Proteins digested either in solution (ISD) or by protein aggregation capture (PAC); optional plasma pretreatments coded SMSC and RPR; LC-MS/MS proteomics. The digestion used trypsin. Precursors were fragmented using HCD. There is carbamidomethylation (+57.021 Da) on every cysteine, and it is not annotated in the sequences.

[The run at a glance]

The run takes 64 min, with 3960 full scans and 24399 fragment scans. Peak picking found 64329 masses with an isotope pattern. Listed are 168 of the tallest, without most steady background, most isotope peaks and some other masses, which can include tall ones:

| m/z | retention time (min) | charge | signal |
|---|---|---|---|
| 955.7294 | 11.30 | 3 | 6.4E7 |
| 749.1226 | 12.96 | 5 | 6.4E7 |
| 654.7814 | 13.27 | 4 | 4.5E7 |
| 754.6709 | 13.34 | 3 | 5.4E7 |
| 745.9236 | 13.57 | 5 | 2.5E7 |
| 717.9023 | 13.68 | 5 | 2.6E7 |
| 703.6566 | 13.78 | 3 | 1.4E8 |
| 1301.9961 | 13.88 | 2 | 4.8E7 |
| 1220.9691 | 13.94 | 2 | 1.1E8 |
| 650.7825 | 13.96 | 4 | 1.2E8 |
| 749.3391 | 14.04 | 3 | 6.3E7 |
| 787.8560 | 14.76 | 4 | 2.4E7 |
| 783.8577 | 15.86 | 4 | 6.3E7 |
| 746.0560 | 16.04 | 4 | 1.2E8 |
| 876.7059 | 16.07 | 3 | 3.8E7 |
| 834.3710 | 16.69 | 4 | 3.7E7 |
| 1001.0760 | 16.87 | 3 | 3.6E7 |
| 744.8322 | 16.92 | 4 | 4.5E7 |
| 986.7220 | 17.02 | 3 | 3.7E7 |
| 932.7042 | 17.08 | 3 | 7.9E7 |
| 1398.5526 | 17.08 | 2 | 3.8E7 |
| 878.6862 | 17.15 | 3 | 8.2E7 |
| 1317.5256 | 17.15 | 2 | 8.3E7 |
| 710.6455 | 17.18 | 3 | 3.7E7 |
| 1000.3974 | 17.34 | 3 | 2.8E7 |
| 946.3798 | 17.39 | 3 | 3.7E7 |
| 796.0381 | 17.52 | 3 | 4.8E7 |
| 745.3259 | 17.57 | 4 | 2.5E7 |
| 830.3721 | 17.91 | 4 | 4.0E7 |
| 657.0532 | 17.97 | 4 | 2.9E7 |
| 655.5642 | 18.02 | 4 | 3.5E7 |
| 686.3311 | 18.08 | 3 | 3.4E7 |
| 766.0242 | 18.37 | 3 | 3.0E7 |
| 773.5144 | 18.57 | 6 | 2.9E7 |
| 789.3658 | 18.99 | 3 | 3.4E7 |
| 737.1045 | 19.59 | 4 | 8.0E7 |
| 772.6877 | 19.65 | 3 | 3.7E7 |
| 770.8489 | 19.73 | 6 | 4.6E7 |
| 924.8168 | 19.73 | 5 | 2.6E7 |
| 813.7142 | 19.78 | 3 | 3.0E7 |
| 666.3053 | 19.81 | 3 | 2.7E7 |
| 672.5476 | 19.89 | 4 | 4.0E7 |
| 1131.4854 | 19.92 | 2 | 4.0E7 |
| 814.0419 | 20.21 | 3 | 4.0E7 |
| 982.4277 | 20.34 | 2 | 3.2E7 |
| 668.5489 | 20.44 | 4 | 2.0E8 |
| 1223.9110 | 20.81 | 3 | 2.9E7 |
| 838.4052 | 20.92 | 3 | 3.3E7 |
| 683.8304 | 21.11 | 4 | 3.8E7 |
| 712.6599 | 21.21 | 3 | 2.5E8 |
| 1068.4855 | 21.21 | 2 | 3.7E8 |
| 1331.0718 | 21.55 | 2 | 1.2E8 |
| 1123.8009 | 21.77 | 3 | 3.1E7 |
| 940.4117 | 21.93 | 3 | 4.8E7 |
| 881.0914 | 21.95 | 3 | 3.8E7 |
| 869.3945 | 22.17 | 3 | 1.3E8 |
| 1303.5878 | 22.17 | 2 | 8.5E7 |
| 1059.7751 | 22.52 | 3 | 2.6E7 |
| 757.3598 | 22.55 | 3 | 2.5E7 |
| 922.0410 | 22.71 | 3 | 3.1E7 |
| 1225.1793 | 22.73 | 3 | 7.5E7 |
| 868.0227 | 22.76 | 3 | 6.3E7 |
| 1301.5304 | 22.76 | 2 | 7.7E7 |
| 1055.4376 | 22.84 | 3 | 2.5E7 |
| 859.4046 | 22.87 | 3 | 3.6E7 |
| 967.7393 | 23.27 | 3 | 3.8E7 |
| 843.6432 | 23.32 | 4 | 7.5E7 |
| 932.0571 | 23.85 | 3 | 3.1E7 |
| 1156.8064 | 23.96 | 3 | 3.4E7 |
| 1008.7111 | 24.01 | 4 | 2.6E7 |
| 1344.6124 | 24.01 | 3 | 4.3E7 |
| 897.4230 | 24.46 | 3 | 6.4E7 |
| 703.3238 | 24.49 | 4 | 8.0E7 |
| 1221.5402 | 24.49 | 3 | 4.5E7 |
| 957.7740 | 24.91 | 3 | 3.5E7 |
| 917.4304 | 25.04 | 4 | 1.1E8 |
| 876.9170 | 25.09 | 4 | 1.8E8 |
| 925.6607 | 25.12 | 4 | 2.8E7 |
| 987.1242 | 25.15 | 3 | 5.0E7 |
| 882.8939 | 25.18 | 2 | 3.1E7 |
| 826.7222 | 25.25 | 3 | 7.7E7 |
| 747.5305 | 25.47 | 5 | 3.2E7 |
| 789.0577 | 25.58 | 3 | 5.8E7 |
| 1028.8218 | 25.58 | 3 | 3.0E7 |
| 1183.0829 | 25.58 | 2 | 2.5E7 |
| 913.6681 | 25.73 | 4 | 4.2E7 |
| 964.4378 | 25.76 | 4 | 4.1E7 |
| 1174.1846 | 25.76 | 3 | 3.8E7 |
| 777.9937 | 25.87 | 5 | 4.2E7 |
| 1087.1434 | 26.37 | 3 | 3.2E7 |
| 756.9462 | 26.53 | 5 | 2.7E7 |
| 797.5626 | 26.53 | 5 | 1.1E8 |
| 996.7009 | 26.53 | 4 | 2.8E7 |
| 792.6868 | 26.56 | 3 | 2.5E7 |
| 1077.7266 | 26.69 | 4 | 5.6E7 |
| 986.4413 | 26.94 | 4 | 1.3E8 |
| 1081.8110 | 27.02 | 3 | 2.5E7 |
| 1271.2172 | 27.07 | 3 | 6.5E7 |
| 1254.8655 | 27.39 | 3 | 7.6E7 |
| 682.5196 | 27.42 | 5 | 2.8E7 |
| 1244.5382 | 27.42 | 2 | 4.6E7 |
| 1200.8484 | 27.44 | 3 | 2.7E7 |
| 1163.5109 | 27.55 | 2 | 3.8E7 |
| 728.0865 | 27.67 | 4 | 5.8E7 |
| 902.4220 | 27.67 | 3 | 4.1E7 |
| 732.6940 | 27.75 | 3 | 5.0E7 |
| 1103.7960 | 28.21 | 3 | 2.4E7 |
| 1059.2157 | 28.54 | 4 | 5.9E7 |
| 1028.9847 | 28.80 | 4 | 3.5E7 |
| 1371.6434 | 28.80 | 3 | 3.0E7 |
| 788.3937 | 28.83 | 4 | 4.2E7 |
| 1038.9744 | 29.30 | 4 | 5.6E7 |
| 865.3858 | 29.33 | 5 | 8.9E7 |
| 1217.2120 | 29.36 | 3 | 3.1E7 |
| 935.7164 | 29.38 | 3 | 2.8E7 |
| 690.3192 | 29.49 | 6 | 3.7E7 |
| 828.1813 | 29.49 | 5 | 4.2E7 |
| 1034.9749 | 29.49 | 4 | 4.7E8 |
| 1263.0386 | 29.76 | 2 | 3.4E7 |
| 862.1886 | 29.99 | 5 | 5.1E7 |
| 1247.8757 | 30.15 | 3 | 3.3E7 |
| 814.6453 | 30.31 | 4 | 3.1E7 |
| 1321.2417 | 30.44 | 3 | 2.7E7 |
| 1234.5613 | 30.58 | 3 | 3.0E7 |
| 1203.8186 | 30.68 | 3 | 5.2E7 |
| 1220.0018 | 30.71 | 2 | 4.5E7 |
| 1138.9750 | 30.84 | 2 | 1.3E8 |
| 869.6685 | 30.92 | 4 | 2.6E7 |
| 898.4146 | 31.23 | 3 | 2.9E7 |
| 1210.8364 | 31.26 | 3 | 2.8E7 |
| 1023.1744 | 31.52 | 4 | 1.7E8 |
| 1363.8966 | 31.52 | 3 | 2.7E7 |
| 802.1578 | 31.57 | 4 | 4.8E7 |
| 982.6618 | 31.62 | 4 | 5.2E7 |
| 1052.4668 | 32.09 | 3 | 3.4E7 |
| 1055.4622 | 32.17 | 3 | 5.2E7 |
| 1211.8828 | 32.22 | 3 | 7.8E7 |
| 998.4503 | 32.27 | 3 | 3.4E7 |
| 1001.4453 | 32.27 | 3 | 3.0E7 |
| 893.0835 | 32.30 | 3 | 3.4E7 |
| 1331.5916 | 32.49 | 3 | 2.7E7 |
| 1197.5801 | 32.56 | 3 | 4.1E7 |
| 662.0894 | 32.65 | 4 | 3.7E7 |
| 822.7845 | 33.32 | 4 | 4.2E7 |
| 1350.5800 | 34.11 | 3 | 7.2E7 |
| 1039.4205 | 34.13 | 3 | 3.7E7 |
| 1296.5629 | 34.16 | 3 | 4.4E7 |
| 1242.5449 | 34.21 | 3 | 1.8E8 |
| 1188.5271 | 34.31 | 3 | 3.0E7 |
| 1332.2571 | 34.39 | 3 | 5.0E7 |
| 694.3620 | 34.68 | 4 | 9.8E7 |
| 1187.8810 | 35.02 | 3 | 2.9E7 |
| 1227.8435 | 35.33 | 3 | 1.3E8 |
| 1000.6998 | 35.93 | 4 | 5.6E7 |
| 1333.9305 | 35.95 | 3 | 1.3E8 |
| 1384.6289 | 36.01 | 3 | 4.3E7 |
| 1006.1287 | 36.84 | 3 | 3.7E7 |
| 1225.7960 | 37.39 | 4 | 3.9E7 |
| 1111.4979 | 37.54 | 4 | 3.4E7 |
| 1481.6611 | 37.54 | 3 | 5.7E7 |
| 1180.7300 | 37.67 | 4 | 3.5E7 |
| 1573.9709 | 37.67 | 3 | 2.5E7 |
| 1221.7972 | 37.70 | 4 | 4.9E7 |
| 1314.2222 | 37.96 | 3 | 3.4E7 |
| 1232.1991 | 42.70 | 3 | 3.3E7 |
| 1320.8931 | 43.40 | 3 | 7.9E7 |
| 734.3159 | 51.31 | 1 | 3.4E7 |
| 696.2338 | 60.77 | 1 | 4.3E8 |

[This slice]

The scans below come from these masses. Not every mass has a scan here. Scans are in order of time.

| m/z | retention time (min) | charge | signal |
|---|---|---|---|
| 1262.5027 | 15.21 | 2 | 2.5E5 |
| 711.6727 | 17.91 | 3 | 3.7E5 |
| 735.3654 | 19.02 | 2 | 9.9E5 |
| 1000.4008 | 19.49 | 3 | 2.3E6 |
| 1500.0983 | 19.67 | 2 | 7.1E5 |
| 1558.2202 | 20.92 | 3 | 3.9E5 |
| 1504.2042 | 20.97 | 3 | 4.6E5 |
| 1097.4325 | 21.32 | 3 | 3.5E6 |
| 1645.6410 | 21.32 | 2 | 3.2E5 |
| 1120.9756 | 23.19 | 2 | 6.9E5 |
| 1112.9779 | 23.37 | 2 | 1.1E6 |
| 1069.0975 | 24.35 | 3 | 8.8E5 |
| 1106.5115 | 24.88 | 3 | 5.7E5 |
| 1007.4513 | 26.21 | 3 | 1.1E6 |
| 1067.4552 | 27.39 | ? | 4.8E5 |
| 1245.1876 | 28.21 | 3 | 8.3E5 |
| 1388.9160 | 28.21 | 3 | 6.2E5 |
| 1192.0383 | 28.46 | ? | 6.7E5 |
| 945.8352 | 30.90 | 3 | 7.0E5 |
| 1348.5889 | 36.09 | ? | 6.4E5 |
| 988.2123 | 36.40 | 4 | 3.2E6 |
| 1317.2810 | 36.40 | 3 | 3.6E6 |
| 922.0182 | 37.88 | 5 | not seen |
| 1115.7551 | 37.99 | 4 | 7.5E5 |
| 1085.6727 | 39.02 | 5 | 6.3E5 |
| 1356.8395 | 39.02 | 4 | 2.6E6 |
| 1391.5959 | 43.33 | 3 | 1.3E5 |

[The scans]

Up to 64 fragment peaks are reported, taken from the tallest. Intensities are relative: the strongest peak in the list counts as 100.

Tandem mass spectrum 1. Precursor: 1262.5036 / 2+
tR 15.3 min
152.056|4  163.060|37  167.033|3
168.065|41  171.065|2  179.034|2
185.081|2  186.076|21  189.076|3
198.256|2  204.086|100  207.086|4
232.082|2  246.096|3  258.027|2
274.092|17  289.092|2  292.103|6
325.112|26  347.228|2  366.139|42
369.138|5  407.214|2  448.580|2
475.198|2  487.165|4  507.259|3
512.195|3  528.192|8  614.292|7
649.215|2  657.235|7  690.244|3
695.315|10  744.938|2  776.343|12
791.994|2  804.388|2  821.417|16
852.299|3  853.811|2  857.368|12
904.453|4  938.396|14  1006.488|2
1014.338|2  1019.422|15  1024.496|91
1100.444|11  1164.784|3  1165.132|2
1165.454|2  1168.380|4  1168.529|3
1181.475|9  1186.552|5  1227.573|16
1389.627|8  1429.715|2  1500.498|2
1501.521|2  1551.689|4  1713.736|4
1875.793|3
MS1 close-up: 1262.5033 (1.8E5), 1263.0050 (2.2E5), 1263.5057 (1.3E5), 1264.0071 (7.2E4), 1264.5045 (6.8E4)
Interpretation: SLNCTVK plus an N-glycan near 1703 Da; its composition is open - high
Peak labels: HexNAc-2H2O oxonium (168.065); HexNAc-H2O oxonium (186.076); HexNAc oxonium (204.086); y3 (347.228); HexHexNAc oxonium (366.139); b4 (475.198); y4 (507.259); Hex2HexNAc oxonium (528.192); Y2^2 (614.292); Y3^2 (695.315); Y4^2 (776.343); Y0 (821.417); Y5^2 (857.368); Y1 (1024.496); Y2 (1227.573); Y3 (1389.627); Y4 (1551.689); Y5 (1713.736)

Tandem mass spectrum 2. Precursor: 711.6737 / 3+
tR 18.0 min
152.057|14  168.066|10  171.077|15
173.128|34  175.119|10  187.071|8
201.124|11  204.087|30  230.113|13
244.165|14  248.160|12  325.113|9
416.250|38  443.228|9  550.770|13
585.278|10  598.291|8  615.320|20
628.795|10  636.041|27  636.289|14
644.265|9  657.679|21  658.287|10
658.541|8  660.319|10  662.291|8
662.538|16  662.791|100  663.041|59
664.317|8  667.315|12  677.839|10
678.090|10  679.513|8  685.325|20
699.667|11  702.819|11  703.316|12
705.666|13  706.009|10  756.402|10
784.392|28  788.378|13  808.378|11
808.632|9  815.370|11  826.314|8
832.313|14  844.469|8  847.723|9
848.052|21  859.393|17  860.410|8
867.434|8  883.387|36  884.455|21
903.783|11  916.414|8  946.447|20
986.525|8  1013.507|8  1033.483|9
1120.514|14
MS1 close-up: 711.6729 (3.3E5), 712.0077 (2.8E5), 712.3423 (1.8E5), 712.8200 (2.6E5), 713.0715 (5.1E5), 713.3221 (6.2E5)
Interpretation: RNPETSVTQSSSAQDEPATK - very high
Peak labels: y2 (248.160); y4 (416.250); b8^2 (443.228); b10^2 (550.770); b11-H2O^2 (585.278); b5 (598.291); b12-H2O^2 (628.795); y6 (660.319); b13-H2O^2 (664.317); b6-H2O (667.315); b6 (685.325); parent-H2O^3 (705.666); parent-NH3^3 (706.009); a7 (756.402); b7 (784.392); y7 (788.378); b16^2 (859.393); b8-H2O (867.434); y9 (946.447); b9 (1013.507); y10 (1033.483); y11 (1120.514)

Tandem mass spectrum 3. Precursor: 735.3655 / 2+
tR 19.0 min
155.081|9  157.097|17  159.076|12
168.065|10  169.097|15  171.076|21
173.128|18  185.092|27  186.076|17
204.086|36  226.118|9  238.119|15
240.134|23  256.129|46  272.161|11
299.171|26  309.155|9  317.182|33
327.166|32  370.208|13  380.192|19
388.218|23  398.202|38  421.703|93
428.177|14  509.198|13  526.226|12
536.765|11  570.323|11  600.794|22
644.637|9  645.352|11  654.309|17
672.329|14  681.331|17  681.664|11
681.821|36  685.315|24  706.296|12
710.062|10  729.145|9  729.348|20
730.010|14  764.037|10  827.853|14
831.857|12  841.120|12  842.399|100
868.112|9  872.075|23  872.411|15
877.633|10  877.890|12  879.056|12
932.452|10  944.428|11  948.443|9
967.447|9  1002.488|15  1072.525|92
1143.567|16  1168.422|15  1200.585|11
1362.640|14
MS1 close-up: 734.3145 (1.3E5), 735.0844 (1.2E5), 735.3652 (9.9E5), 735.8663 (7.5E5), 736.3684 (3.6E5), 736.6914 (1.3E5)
Interpretation: SPAAAPGGTDEKPSGK - high
Peak labels: a2 (157.097); b2 (185.092); APG internal (226.118); b3-H2O (238.119); PAA internal (240.134); b3 (256.129); a4 (299.171); b4-H2O (309.155); b4 (327.166); y4-H2O (370.208); b5-H2O (380.192); y4 (388.218); b5 (398.202); PGGTD internal (428.177); y11^2 (536.765); y6 (645.352); y11 (1072.525); y12 (1143.567)

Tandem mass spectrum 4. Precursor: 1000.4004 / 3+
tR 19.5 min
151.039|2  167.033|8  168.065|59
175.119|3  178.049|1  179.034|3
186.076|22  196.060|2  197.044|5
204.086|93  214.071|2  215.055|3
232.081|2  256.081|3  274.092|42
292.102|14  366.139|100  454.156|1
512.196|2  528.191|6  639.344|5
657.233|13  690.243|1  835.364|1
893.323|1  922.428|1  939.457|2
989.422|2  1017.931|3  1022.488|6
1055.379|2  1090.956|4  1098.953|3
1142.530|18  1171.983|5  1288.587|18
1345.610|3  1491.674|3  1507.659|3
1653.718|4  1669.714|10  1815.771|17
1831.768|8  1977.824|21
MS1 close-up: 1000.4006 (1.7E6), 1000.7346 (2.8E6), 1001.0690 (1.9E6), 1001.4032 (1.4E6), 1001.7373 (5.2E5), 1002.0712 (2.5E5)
Interpretation: AN(+2059.73)DTSYIR - high
Peak labels: HexNAc-2H2O oxonium (168.065); y1 (175.119); HexNAc-H2O oxonium (186.076); HexNAc oxonium (204.086); NeuAc-H2O oxonium (274.092); NeuAc oxonium (292.102); HexHexNAc oxonium (366.139); HexHexNAcFuc oxonium (512.196); Hex2HexNAc oxonium (528.191); y5 (639.344); HexHexNAcNeuAc oxonium (657.233); Y4^2 (835.364); Y0 (939.457); Y1 (1142.530); Y1+Fuc (1288.587); Y2 (1345.610); Y2+Fuc (1491.674); Y3 (1507.659); Y4 (1669.714); Y5 (1831.768)

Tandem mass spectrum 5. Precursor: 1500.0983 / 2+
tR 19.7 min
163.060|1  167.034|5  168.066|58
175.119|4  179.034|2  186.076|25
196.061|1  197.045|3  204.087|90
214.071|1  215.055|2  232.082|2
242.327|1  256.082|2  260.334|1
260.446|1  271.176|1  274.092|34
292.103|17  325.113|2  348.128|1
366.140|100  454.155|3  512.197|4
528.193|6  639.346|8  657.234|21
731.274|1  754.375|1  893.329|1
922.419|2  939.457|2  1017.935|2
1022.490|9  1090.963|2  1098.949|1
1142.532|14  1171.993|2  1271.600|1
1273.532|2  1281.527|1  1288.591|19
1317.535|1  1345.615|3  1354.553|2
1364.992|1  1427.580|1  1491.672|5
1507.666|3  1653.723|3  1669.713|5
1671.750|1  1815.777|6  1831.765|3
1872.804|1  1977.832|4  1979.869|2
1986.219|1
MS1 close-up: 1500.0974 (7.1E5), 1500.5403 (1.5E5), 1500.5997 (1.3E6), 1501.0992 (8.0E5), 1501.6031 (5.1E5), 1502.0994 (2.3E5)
Interpretation: AN(+2059.73)DTSYIR - high
Peak labels: HexNAc-2H2O oxonium (168.066); y1 (175.119); HexNAc-H2O oxonium (186.076); HexNAc oxonium (204.087); y2-NH3 (271.176); NeuAc-H2O oxonium (274.092); NeuAc oxonium (292.103); HexHexNAc oxonium (366.140); HexHexNAcFuc oxonium (512.197); Hex2HexNAc oxonium (528.193); y5 (639.346); HexHexNAcNeuAc oxonium (657.234); y6 (754.375); Y0 (939.457); Y1 (1142.532); Y1+Fuc (1288.591); Y2 (1345.615); Y2+Fuc (1491.672); Y3 (1507.666); Y4 (1669.713); Y5 (1831.765)

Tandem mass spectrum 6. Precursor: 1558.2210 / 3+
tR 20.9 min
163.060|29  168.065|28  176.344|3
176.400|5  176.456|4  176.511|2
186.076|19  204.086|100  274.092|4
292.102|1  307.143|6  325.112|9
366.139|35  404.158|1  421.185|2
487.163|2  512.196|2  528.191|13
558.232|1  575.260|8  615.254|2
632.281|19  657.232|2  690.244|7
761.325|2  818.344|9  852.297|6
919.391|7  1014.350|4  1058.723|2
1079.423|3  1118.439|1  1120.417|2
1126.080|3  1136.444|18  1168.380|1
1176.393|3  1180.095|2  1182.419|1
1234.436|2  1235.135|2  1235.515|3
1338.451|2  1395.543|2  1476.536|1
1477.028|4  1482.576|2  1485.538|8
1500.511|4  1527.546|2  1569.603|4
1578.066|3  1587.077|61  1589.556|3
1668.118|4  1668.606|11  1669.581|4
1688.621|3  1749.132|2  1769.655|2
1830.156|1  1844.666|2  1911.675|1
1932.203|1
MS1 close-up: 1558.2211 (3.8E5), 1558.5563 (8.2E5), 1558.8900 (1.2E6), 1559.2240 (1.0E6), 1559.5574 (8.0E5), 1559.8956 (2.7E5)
Interpretation: NANGSYTCEECDSSCVGCTGEGPGNCK plus an N-glycan near 1703 Da; its composition is open - high
Peak labels: HexNAc-2H2O oxonium (168.065); HexNAc-H2O oxonium (186.076); HexNAc oxonium (204.086); y2 (307.143); HexHexNAc oxonium (366.139); y3-NH3 (404.158); y3 (421.185); Hex2HexNAc oxonium (528.191); y5-NH3 (558.232); y5 (575.260); y6-NH3 (615.254); y6 (632.281); y7 (761.325); y8 (818.344); y9 (919.391); y10 (1079.423); y11-H2O (1118.439); Y2^3 (1126.080); y11 (1136.444); Y3^3 (1180.095); y21^2 (1182.419); y12 (1235.515); y13 (1395.543); y14 (1482.576); Y0^2 (1485.538); y15 (1569.603); Y1^2 (1587.077); Y2^2 (1688.621); Y3^2 (1769.655); y17 (1844.666)

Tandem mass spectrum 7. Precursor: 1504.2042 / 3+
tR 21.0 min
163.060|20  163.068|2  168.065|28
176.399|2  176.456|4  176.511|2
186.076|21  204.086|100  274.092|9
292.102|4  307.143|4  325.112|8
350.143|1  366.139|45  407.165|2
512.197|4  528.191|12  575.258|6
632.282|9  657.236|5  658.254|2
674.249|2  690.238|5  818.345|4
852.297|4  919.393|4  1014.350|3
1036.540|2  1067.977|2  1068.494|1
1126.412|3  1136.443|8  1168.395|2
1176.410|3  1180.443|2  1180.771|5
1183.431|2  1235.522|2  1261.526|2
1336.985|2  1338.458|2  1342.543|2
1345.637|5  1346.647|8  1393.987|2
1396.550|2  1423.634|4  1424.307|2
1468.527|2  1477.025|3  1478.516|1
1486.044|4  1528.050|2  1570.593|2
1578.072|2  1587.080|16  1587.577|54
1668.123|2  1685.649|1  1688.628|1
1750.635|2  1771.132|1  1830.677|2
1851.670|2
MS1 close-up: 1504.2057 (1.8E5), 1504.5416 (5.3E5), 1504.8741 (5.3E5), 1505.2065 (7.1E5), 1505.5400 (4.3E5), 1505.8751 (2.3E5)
Interpretation: NANGSYTCEECDSSCVGCTGEGPGNCK, glycosylated (about 1541 Da of glycan, composition uncertain) - high
Peak labels: HexNAc-2H2O oxonium (168.065); HexNAc-H2O oxonium (186.076); HexNAc oxonium (204.086); y2 (307.143); HexHexNAc oxonium (366.139); Hex2HexNAc oxonium (528.191); y5 (575.258); y6 (632.282); y8 (818.345); y9 (919.393); b10 (1126.412); y11 (1136.443); y12 (1235.522); Y1^2 (1587.080); Y1^2+i (1587.577); Y2^2 (1688.628)

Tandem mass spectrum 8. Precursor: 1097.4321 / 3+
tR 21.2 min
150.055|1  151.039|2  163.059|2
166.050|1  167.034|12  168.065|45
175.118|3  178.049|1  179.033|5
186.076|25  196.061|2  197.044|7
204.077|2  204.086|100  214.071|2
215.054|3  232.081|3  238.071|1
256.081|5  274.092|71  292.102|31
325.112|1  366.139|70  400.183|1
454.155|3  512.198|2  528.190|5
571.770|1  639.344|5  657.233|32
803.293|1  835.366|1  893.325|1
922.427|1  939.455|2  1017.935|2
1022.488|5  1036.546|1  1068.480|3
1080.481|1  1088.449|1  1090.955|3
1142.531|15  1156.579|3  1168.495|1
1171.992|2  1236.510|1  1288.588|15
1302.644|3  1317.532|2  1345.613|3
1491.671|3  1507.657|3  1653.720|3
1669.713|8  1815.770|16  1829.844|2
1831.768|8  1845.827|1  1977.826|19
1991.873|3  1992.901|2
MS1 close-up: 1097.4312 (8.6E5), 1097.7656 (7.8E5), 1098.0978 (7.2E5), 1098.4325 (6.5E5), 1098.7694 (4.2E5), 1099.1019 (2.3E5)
Interpretation: AN(+2350.83)DTSYIR - high
Peak labels: HexNAc-2H2O oxonium (168.065); y1 (175.118); HexNAc-H2O oxonium (186.076); HexNAc oxonium (204.086); NeuAc-H2O oxonium (274.092); NeuAc oxonium (292.102); HexHexNAc oxonium (366.139); HexHexNAcFuc oxonium (512.198); Hex2HexNAc oxonium (528.190); Y1^2 (571.770); y5 (639.344); HexHexNAcNeuAc oxonium (657.233); Y4^2 (835.366); Y0 (939.455); Y1 (1142.531); Y1+Fuc (1288.588); Y2 (1345.613); Y2+Fuc (1491.671); Y3 (1507.657); Y4 (1669.713); Y5 (1831.768)

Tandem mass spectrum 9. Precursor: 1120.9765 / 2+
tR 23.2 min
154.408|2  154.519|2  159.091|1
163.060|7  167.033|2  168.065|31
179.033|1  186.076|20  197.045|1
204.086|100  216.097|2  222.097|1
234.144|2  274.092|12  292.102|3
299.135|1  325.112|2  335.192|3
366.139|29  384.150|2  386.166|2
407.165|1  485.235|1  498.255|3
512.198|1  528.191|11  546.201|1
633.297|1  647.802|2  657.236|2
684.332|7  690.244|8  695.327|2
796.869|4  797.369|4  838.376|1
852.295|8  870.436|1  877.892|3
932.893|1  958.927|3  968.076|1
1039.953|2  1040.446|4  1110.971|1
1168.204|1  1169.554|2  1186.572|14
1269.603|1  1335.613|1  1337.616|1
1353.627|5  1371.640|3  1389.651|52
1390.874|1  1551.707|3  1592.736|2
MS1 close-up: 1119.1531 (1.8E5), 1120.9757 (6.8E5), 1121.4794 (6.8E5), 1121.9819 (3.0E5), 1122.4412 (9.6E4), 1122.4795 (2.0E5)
Interpretation: NTTSVWYTSK plus an N-glycan near 1054 Da; its composition is open - high
Peak labels: immonium W (159.091); HexNAc-2H2O oxonium (168.065); HexNAc-H2O oxonium (186.076); HexNAc oxonium (204.086); b2 (216.097); y2 (234.144); b3-H2O (299.135); y3 (335.192); HexHexNAc oxonium (366.139); b4-H2O (386.166); b5-H2O (485.235); y4 (498.255); Hex2HexNAc oxonium (528.191); y5 (684.332); Y1^2 (695.327); Y2^2 (796.869); Y2^2+i (797.369); y7 (870.436); Y3^2 (877.892); Y4^2 (958.927); Y5^2 (1039.953); Y5^2+i (1040.446); Y0 (1186.572); Y1 (1389.651); Y2 (1592.736)

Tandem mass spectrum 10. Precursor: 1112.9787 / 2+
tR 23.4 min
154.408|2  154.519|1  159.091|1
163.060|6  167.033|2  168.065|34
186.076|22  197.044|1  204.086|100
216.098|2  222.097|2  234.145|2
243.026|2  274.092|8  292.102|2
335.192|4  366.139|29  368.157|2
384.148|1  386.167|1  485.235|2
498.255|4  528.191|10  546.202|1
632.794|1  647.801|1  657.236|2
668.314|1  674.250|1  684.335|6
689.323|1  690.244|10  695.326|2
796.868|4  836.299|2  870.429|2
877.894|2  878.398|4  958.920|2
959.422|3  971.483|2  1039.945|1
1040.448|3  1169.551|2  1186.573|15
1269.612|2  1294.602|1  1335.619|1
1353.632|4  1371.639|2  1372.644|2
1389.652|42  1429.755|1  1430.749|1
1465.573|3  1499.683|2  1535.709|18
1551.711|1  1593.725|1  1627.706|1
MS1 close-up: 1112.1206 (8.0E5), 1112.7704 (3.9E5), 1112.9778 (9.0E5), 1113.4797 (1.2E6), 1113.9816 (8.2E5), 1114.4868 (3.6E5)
Interpretation: NTTSVWYTSK with an N-glycan of about 1038 Da, composition not settled - high
Peak labels: immonium W (159.091); HexNAc-2H2O oxonium (168.065); HexNAc-H2O oxonium (186.076); HexNAc oxonium (204.086); b2 (216.098); y2 (234.145); y3 (335.192); HexHexNAc oxonium (366.139); b4-H2O (386.167); b5-H2O (485.235); y4 (498.255); Hex2HexNAc oxonium (528.191); y5 (684.335); b6 (689.323); Y1^2 (695.326); Y2^2 (796.868); y7 (870.429); Y3^2 (877.894); Y3^2+i (878.398); Y4^2 (958.920); Y4^2+i (959.422); y8 (971.483); Y5^2 (1039.945); Y0 (1186.573); Y1 (1389.652); Y1+Fuc (1535.709)

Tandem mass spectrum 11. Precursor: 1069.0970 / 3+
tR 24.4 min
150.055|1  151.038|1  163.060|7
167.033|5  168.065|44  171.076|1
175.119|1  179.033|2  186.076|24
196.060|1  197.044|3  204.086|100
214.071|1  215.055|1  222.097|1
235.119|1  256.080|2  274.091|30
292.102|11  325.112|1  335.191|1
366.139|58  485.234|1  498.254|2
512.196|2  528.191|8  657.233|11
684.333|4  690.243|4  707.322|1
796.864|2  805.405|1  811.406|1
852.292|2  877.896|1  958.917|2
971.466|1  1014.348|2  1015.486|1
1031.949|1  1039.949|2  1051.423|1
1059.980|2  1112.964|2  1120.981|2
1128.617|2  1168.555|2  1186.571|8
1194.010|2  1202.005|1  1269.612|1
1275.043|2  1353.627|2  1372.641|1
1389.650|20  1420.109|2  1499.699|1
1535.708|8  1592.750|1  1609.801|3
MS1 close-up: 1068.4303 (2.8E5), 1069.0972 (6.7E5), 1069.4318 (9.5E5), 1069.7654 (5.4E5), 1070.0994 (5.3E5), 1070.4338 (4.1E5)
Interpretation: N(+2018.71)TTSVWYTSK - high
Peak labels: HexNAc-2H2O oxonium (168.065); HexNAc-H2O oxonium (186.076); HexNAc oxonium (204.086); NeuAc-H2O oxonium (274.091); NeuAc oxonium (292.102); y3 (335.191); HexHexNAc oxonium (366.139); b5-H2O (485.234); y4 (498.254); HexHexNAcFuc oxonium (512.196); Hex2HexNAc oxonium (528.191); HexHexNAcNeuAc oxonium (657.233); y5 (684.333); Y2^2 (796.864); Y3^2 (877.896); Y4^2 (958.917); y8 (971.466); Y5^2 (1039.949); Y0 (1186.571); Y1 (1389.650); Y1+Fuc (1535.708); Y2 (1592.750)

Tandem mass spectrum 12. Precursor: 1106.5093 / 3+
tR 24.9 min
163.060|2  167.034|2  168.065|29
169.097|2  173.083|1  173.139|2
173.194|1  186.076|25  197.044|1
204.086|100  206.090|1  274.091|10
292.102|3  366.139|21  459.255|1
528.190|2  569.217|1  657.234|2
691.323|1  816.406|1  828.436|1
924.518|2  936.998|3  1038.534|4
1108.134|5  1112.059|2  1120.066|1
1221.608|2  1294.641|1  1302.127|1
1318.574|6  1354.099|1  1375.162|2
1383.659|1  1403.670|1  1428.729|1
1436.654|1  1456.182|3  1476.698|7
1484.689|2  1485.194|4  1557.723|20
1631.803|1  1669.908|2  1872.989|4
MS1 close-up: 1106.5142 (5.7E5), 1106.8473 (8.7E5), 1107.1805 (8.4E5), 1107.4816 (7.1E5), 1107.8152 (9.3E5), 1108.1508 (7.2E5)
Interpretation: no reliable match

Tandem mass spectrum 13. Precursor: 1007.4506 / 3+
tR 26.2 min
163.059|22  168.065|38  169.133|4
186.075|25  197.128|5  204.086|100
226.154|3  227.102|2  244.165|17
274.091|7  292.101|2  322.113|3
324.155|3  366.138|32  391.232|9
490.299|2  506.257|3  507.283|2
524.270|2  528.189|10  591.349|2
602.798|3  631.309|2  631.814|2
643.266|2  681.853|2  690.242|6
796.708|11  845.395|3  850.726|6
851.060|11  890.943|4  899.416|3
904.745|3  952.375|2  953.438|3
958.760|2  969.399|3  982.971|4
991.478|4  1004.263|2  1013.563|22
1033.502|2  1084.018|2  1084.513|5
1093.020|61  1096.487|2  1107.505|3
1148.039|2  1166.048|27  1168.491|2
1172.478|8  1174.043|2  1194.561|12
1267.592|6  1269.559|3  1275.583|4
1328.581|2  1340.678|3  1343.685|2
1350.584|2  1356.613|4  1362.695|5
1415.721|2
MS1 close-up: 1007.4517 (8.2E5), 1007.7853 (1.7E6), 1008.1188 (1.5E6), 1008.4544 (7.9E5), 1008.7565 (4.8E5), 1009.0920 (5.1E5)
Interpretation: SNHTQATNDPPEVTVFPK with an N-glycan of about 1038 Da, composition not settled - high
Peak labels: HexNAc-2H2O oxonium (168.065); HexNAc-H2O oxonium (186.075); HexNAc oxonium (204.086); y2-H2O (226.154); PE internal (227.102); y2 (244.165); b3-NH3 (322.113); PPE internal (324.155); HexHexNAc oxonium (366.138); y3 (391.232); y4 (490.299); y9^2 (507.283); PPEVT internal (524.270); Hex2HexNAc oxonium (528.189); y5 (591.349); Y2^3 (796.708); Y2+Fuc^3 (845.395); Y3^3 (850.726); Y3^3+i (851.060); y16^2 (890.943); Y4^3 (904.745); b9-NH3 (952.375); Y5^3 (958.760); b9 (969.399); Y0^2 (991.478); y9 (1013.563); Y1^2 (1093.020); Y1+Fuc^2 (1166.048); Y2^2 (1194.561); Y2+Fuc^2 (1267.592); Y3^2 (1275.583); y12 (1343.685); Y4^2 (1356.613)

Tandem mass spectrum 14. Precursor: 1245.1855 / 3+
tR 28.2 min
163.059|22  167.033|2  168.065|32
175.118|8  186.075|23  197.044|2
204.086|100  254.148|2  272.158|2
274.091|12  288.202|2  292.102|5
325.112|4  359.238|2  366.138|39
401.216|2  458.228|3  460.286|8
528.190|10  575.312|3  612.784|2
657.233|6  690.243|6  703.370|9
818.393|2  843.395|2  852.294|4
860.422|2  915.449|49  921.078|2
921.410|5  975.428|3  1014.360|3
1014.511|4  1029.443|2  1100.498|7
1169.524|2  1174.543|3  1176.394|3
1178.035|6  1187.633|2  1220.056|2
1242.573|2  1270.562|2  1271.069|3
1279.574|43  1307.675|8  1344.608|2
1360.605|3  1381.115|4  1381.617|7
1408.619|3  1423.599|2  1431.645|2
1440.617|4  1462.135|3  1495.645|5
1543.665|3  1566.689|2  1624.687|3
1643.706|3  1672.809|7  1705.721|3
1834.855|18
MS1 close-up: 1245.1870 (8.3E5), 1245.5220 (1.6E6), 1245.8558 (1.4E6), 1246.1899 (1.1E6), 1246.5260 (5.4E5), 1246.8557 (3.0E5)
Interpretation: GLTFQQNASSM(+15.99)CVPDQDTAIR with an N-glycan of about 1378 Da, composition not settled - high
Peak labels: HexNAc-2H2O oxonium (168.065); y1 (175.118); HexNAc-H2O oxonium (186.075); HexNAc oxonium (204.086); b3-H2O (254.148); b3 (272.158); y2 (288.202); y3 (359.238); HexHexNAc oxonium (366.138); b4-H2O (401.216); y8^2 (458.228); y4 (460.286); Hex2HexNAc oxonium (528.190); y5 (575.312); y6 (703.370); y7 (818.393); b8-NH3 (843.395); b8 (860.422); y8 (915.449); Y2^3 (921.078); Y2^3+i (921.410); y9 (1014.511); y10 (1174.543); Y0^2 (1178.035); Y1^2 (1279.574); y12-CH4SO (1344.608); Y2^2 (1381.115); Y2^2+i (1381.617); y12 (1408.619); b13-NH3 (1423.599); y13-CH4SO (1431.645); b13 (1440.617); Y3^2 (1462.135); y13 (1495.645); y14 (1566.689)

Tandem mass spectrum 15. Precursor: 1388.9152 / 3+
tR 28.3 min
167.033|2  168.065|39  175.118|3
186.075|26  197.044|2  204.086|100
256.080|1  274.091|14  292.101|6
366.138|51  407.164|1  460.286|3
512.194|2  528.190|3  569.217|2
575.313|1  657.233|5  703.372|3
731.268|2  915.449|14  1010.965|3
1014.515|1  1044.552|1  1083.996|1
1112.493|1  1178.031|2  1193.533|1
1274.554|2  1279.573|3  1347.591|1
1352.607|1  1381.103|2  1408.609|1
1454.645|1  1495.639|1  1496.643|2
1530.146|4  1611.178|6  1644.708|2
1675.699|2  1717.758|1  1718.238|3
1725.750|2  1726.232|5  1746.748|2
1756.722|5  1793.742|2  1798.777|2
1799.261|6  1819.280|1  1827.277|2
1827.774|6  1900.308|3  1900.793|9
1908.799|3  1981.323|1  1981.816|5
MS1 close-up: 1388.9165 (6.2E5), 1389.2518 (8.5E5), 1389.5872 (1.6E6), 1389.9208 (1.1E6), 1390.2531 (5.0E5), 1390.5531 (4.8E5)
Interpretation: GLTFQQNASSM(+15.99)CVPDQDTAIR, glycosylated (about 1810 Da of glycan, composition uncertain) - high
Peak labels: HexNAc-2H2O oxonium (168.065); y1 (175.118); HexNAc-H2O oxonium (186.075); HexNAc oxonium (204.086); HexHexNAc oxonium (366.138); y4 (460.286); HexHexNAcFuc oxonium (512.194); Hex2HexNAc oxonium (528.190); y5 (575.313); y6 (703.372); y8 (915.449); y9 (1014.515); Y0^2 (1178.031); Y1^2 (1279.573); Y1+Fuc^2 (1352.607); Y2^2 (1381.103); y12 (1408.609); y13 (1495.639); y13+i (1496.643)

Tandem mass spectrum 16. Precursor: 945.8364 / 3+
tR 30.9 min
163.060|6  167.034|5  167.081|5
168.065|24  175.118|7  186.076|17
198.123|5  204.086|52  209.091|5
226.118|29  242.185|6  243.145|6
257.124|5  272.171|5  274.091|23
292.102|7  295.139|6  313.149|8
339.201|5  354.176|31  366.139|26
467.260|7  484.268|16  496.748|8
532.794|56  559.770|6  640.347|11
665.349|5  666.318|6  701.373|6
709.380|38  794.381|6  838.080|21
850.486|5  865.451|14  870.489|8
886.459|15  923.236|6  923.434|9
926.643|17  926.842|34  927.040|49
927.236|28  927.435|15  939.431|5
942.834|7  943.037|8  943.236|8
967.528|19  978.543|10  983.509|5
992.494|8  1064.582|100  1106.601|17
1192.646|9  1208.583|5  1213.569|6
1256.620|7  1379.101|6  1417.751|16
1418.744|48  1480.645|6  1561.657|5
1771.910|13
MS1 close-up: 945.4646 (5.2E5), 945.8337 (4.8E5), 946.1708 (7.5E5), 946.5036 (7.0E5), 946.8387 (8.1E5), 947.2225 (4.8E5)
Interpretation: (+42.01)-MLKPQPLQQPSQPQQPPPTQQAVAR - high
Peak labels: y1 (175.118); PQ-CO internal (198.123); PQ internal (226.118); LK internal (242.185); QQ internal (257.124); QPS-H2O internal (295.139); QPS internal (313.149); QPL internal (339.201); QQP internal (354.176); QPLQ internal (467.260); y9^2 (484.268); y10^2 (532.794); b5 (640.347); PSQPQQ internal (666.318); y13^2 (709.380); b7 (850.486); y16^2 (865.451); b15^2 (886.459); y9 (967.528); b8 (978.543); b17^2 (983.509); y10 (1064.582); b9 (1106.601); y11 (1192.646); y13 (1417.751); b12 (1418.744); b15 (1771.910)

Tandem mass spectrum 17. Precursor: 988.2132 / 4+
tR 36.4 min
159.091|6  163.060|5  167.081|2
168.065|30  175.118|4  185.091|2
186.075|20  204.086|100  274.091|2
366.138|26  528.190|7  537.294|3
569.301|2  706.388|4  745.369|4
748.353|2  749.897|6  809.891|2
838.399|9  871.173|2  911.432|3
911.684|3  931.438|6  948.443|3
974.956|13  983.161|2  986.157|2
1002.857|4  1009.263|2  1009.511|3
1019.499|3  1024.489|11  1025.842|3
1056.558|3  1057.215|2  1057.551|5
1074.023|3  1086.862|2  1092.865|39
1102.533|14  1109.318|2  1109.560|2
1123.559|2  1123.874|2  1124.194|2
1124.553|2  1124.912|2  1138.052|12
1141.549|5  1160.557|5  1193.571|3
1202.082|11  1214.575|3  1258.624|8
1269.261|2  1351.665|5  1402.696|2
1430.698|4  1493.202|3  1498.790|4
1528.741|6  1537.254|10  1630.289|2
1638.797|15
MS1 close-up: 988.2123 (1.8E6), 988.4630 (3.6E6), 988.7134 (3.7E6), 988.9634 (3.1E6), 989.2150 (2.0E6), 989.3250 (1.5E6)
Interpretation: VN(+876.32)GTWLQAGVVSWGEGCAQPNRPGIYTR - high
Peak labels: immonium W (159.091); HexNAc-2H2O oxonium (168.065); y1 (175.118); HexNAc-H2O oxonium (186.075); HexNAc oxonium (204.086); HexHexNAc oxonium (366.138); Hex2HexNAc oxonium (528.190); y9^2 (537.294); y6 (706.388); y13^2 (745.369); y14^2 (809.891); y15^2 (838.399); y16^2 (931.438); y17^2 (974.956); b10-NH3 (1009.511); y18^2 (1024.489); y9-NH3 (1056.558); y19^2 (1074.023); Y1^3 (1092.865); y20^2 (1102.533); y21^2 (1138.052); Y1+Fuc^3 (1141.549); Y2^3 (1160.557); y22-NH3^2 (1193.571); y22^2 (1202.082); Y3^3 (1214.575); y23^2 (1258.624); y24^2 (1351.665); y26^2 (1430.698); Y0^2 (1537.254); Y1^2 (1638.797)

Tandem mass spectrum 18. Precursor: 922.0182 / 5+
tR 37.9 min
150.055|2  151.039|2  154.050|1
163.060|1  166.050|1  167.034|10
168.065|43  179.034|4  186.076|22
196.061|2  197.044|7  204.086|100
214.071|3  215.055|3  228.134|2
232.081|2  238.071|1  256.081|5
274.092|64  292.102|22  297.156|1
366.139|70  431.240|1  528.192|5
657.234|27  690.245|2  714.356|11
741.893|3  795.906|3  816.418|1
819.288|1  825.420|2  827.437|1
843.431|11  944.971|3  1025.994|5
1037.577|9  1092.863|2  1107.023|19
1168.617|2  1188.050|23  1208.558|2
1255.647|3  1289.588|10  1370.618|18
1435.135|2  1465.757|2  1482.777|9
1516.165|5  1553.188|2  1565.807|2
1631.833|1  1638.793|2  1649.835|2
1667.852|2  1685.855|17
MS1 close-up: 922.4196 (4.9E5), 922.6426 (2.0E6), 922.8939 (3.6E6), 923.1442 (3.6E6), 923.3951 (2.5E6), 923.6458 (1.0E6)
Interpretation: unknown

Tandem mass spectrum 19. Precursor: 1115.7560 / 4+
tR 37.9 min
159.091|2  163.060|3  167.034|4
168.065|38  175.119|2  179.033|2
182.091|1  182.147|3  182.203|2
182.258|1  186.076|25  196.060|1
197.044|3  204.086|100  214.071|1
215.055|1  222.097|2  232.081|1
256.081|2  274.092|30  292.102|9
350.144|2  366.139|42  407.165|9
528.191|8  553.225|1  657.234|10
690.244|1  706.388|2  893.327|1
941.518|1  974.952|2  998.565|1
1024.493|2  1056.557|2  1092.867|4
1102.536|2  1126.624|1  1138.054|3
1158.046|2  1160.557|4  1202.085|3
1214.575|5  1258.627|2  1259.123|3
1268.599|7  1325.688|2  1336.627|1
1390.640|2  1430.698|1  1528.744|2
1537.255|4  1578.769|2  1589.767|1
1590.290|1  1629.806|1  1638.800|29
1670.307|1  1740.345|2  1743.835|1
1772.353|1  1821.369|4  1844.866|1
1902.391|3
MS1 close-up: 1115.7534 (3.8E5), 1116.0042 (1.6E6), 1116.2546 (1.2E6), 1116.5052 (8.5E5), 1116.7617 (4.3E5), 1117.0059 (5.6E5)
Interpretation: VN(+1386.49)GTWLQAGVVSWGEGCAQPNRPGIYTR - high
Peak labels: immonium W (159.091); HexNAc-2H2O oxonium (168.065); y1 (175.119); HexNAc-H2O oxonium (186.076); HexNAc oxonium (204.086); NeuAc-H2O oxonium (274.092); NeuAc oxonium (292.102); HexHexNAc oxonium (366.139); Hex2HexNAc oxonium (528.191); HexHexNAcNeuAc oxonium (657.234); y6 (706.388); y17^2 (974.952); y18^2 (1024.493); y9-NH3 (1056.557); Y1^3 (1092.867); y20^2 (1102.536); y21^2 (1138.054); Y2^3 (1160.557); y22^2 (1202.085); Y3^3 (1214.575); y23^2 (1258.627); y23^2+i (1259.123); Y4^3 (1268.599); y26^2 (1430.698); Y0^2 (1537.255); Y1^2 (1638.800); Y2^2 (1740.345); Y3^2 (1821.369); Y4^2 (1902.391)

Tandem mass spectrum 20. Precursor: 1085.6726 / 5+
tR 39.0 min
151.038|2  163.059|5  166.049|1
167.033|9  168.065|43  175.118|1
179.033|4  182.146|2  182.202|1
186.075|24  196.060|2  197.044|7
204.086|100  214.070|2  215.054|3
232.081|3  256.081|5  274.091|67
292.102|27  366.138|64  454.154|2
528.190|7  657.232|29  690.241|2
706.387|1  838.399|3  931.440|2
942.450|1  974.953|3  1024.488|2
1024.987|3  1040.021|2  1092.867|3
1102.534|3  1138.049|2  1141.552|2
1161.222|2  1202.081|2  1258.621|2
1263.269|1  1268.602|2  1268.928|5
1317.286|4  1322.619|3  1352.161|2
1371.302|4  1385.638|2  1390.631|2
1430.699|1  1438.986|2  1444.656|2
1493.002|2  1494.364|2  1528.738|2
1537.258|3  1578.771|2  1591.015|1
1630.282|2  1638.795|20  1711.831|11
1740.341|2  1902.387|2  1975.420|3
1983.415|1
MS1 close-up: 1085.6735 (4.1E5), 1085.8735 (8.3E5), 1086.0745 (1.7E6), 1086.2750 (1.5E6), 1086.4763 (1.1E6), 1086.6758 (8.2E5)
Interpretation: VN(+2350.83)GTWLQAGVVSWGEGCAQPNRPGIYTR - high
Peak labels: HexNAc-2H2O oxonium (168.065); y1 (175.118); HexNAc-H2O oxonium (186.075); HexNAc oxonium (204.086); NeuAc-H2O oxonium (274.091); NeuAc oxonium (292.102); HexHexNAc oxonium (366.138); Hex2HexNAc oxonium (528.190); HexHexNAcNeuAc oxonium (657.232); y6 (706.387); y15^2 (838.399); y16^2 (931.440); y17^2 (974.953); y18^2 (1024.488); y18^2+i (1024.987); Y1^3 (1092.867); y20^2 (1102.534); y21^2 (1138.049); Y1+Fuc^3 (1141.552); y22^2 (1202.081); y23^2 (1258.621); Y4^3 (1268.602); Y4^3+i (1268.928); Y5^3 (1322.619); y26^2 (1430.699); Y0^2 (1537.258); Y1^2 (1638.795); Y1+Fuc^2 (1711.831); Y2^2 (1740.341); Y4^2 (1902.387); Y5^2 (1983.415)

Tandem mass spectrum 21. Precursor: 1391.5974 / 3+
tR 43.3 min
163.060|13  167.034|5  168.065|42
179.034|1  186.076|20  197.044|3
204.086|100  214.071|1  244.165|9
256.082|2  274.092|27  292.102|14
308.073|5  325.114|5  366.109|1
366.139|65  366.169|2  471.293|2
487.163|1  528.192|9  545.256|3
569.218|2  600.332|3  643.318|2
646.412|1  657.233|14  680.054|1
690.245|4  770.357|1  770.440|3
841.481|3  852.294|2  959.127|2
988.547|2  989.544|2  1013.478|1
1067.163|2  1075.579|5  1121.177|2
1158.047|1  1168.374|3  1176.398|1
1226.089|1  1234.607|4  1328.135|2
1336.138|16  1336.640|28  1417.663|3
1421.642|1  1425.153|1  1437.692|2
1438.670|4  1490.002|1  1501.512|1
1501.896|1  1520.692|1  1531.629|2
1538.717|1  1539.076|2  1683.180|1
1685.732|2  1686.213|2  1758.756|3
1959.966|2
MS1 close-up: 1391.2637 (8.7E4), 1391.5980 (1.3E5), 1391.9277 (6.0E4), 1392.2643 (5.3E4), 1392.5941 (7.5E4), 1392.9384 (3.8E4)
Interpretation: CM(+15.99)WSSALNSLNLSFAGLEQVPK, glycosylated (about 1703 Da of glycan, composition uncertain), taking the precursor as the M+2 isotope peak - high
Peak labels: HexNAc-2H2O oxonium (168.065); HexNAc-H2O oxonium (186.076); HexNAc oxonium (204.086); y2 (244.165); b2 (308.073); HexHexNAc oxonium (366.139); y4 (471.293); Hex2HexNAc oxonium (528.192); y5 (600.332); y7 (770.440); y8 (841.481); y9 (988.547); y9+i (989.544); y10 (1075.579); Y0^2 (1234.607); Y1^2 (1336.138); Y1^2+i (1336.640); Y2^2 (1437.692)

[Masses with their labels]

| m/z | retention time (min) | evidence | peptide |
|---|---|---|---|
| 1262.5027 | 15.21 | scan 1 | SLNCTVK carrying about 1703 Da of N-glycan of unsettled composition |
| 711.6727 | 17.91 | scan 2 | RNPETSVTQSSSAQDEPATK |
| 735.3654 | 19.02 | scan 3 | SPAAAPGGTDEKPSGK |
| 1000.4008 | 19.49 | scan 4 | AN(+2059.73)DTSYIR |
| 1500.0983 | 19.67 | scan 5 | AN(+2059.73)DTSYIR |
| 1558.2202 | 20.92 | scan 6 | NANGSYTCEECDSSCVGCTGEGPGNCK with an N-glycan of about 1703 Da, composition not settled |
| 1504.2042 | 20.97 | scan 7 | NANGSYTCEECDSSCVGCTGEGPGNCK plus an N-glycan near 1541 Da; its composition is open |
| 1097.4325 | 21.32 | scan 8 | AN(+2350.83)DTSYIR |
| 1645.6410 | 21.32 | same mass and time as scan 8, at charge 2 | AN(+2350.83)DTSYIR |
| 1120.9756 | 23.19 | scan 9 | NTTSVWYTSK carrying about 1054 Da of N-glycan of unsettled composition |
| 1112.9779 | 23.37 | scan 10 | NTTSVWYTSK carrying about 1038 Da of N-glycan of unsettled composition |
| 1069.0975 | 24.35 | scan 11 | N(+2018.71)TTSVWYTSK |
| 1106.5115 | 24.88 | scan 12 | not assigned |
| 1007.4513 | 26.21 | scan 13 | SNHTQATNDPPEVTVFPK with an N-glycan of about 1038 Da, composition not settled |
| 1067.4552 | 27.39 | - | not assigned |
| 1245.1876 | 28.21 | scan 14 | GLTFQQNASSM(+15.99)CVPDQDTAIR plus an N-glycan near 1378 Da; its composition is open |
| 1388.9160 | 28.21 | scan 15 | GLTFQQNASSM(+15.99)CVPDQDTAIR carrying about 1810 Da of N-glycan of unsettled composition |
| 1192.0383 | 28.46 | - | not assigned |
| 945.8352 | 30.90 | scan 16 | (+42.01)-MLKPQPLQQPSQPQQPPPTQQAVAR |
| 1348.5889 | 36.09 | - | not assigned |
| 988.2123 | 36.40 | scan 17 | VN(+876.32)GTWLQAGVVSWGEGCAQPNRPGIYTR |
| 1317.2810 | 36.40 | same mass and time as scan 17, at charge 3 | VN(+876.32)GTWLQAGVVSWGEGCAQPNRPGIYTR |
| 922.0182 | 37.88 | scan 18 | not assigned |
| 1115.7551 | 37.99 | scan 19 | VN(+1386.49)GTWLQAGVVSWGEGCAQPNRPGIYTR |
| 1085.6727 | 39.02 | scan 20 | VN(+2350.83)GTWLQAGVVSWGEGCAQPNRPGIYTR |
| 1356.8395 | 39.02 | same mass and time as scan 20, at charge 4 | VN(+2350.83)GTWLQAGVVSWGEGCAQPNRPGIYTR |
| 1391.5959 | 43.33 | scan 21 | CM(+15.99)WSSALNSLNLSFAGLEQVPK plus an N-glycan near 1703 Da; its composition is open, taking the precursor as the M+2 isotope peak |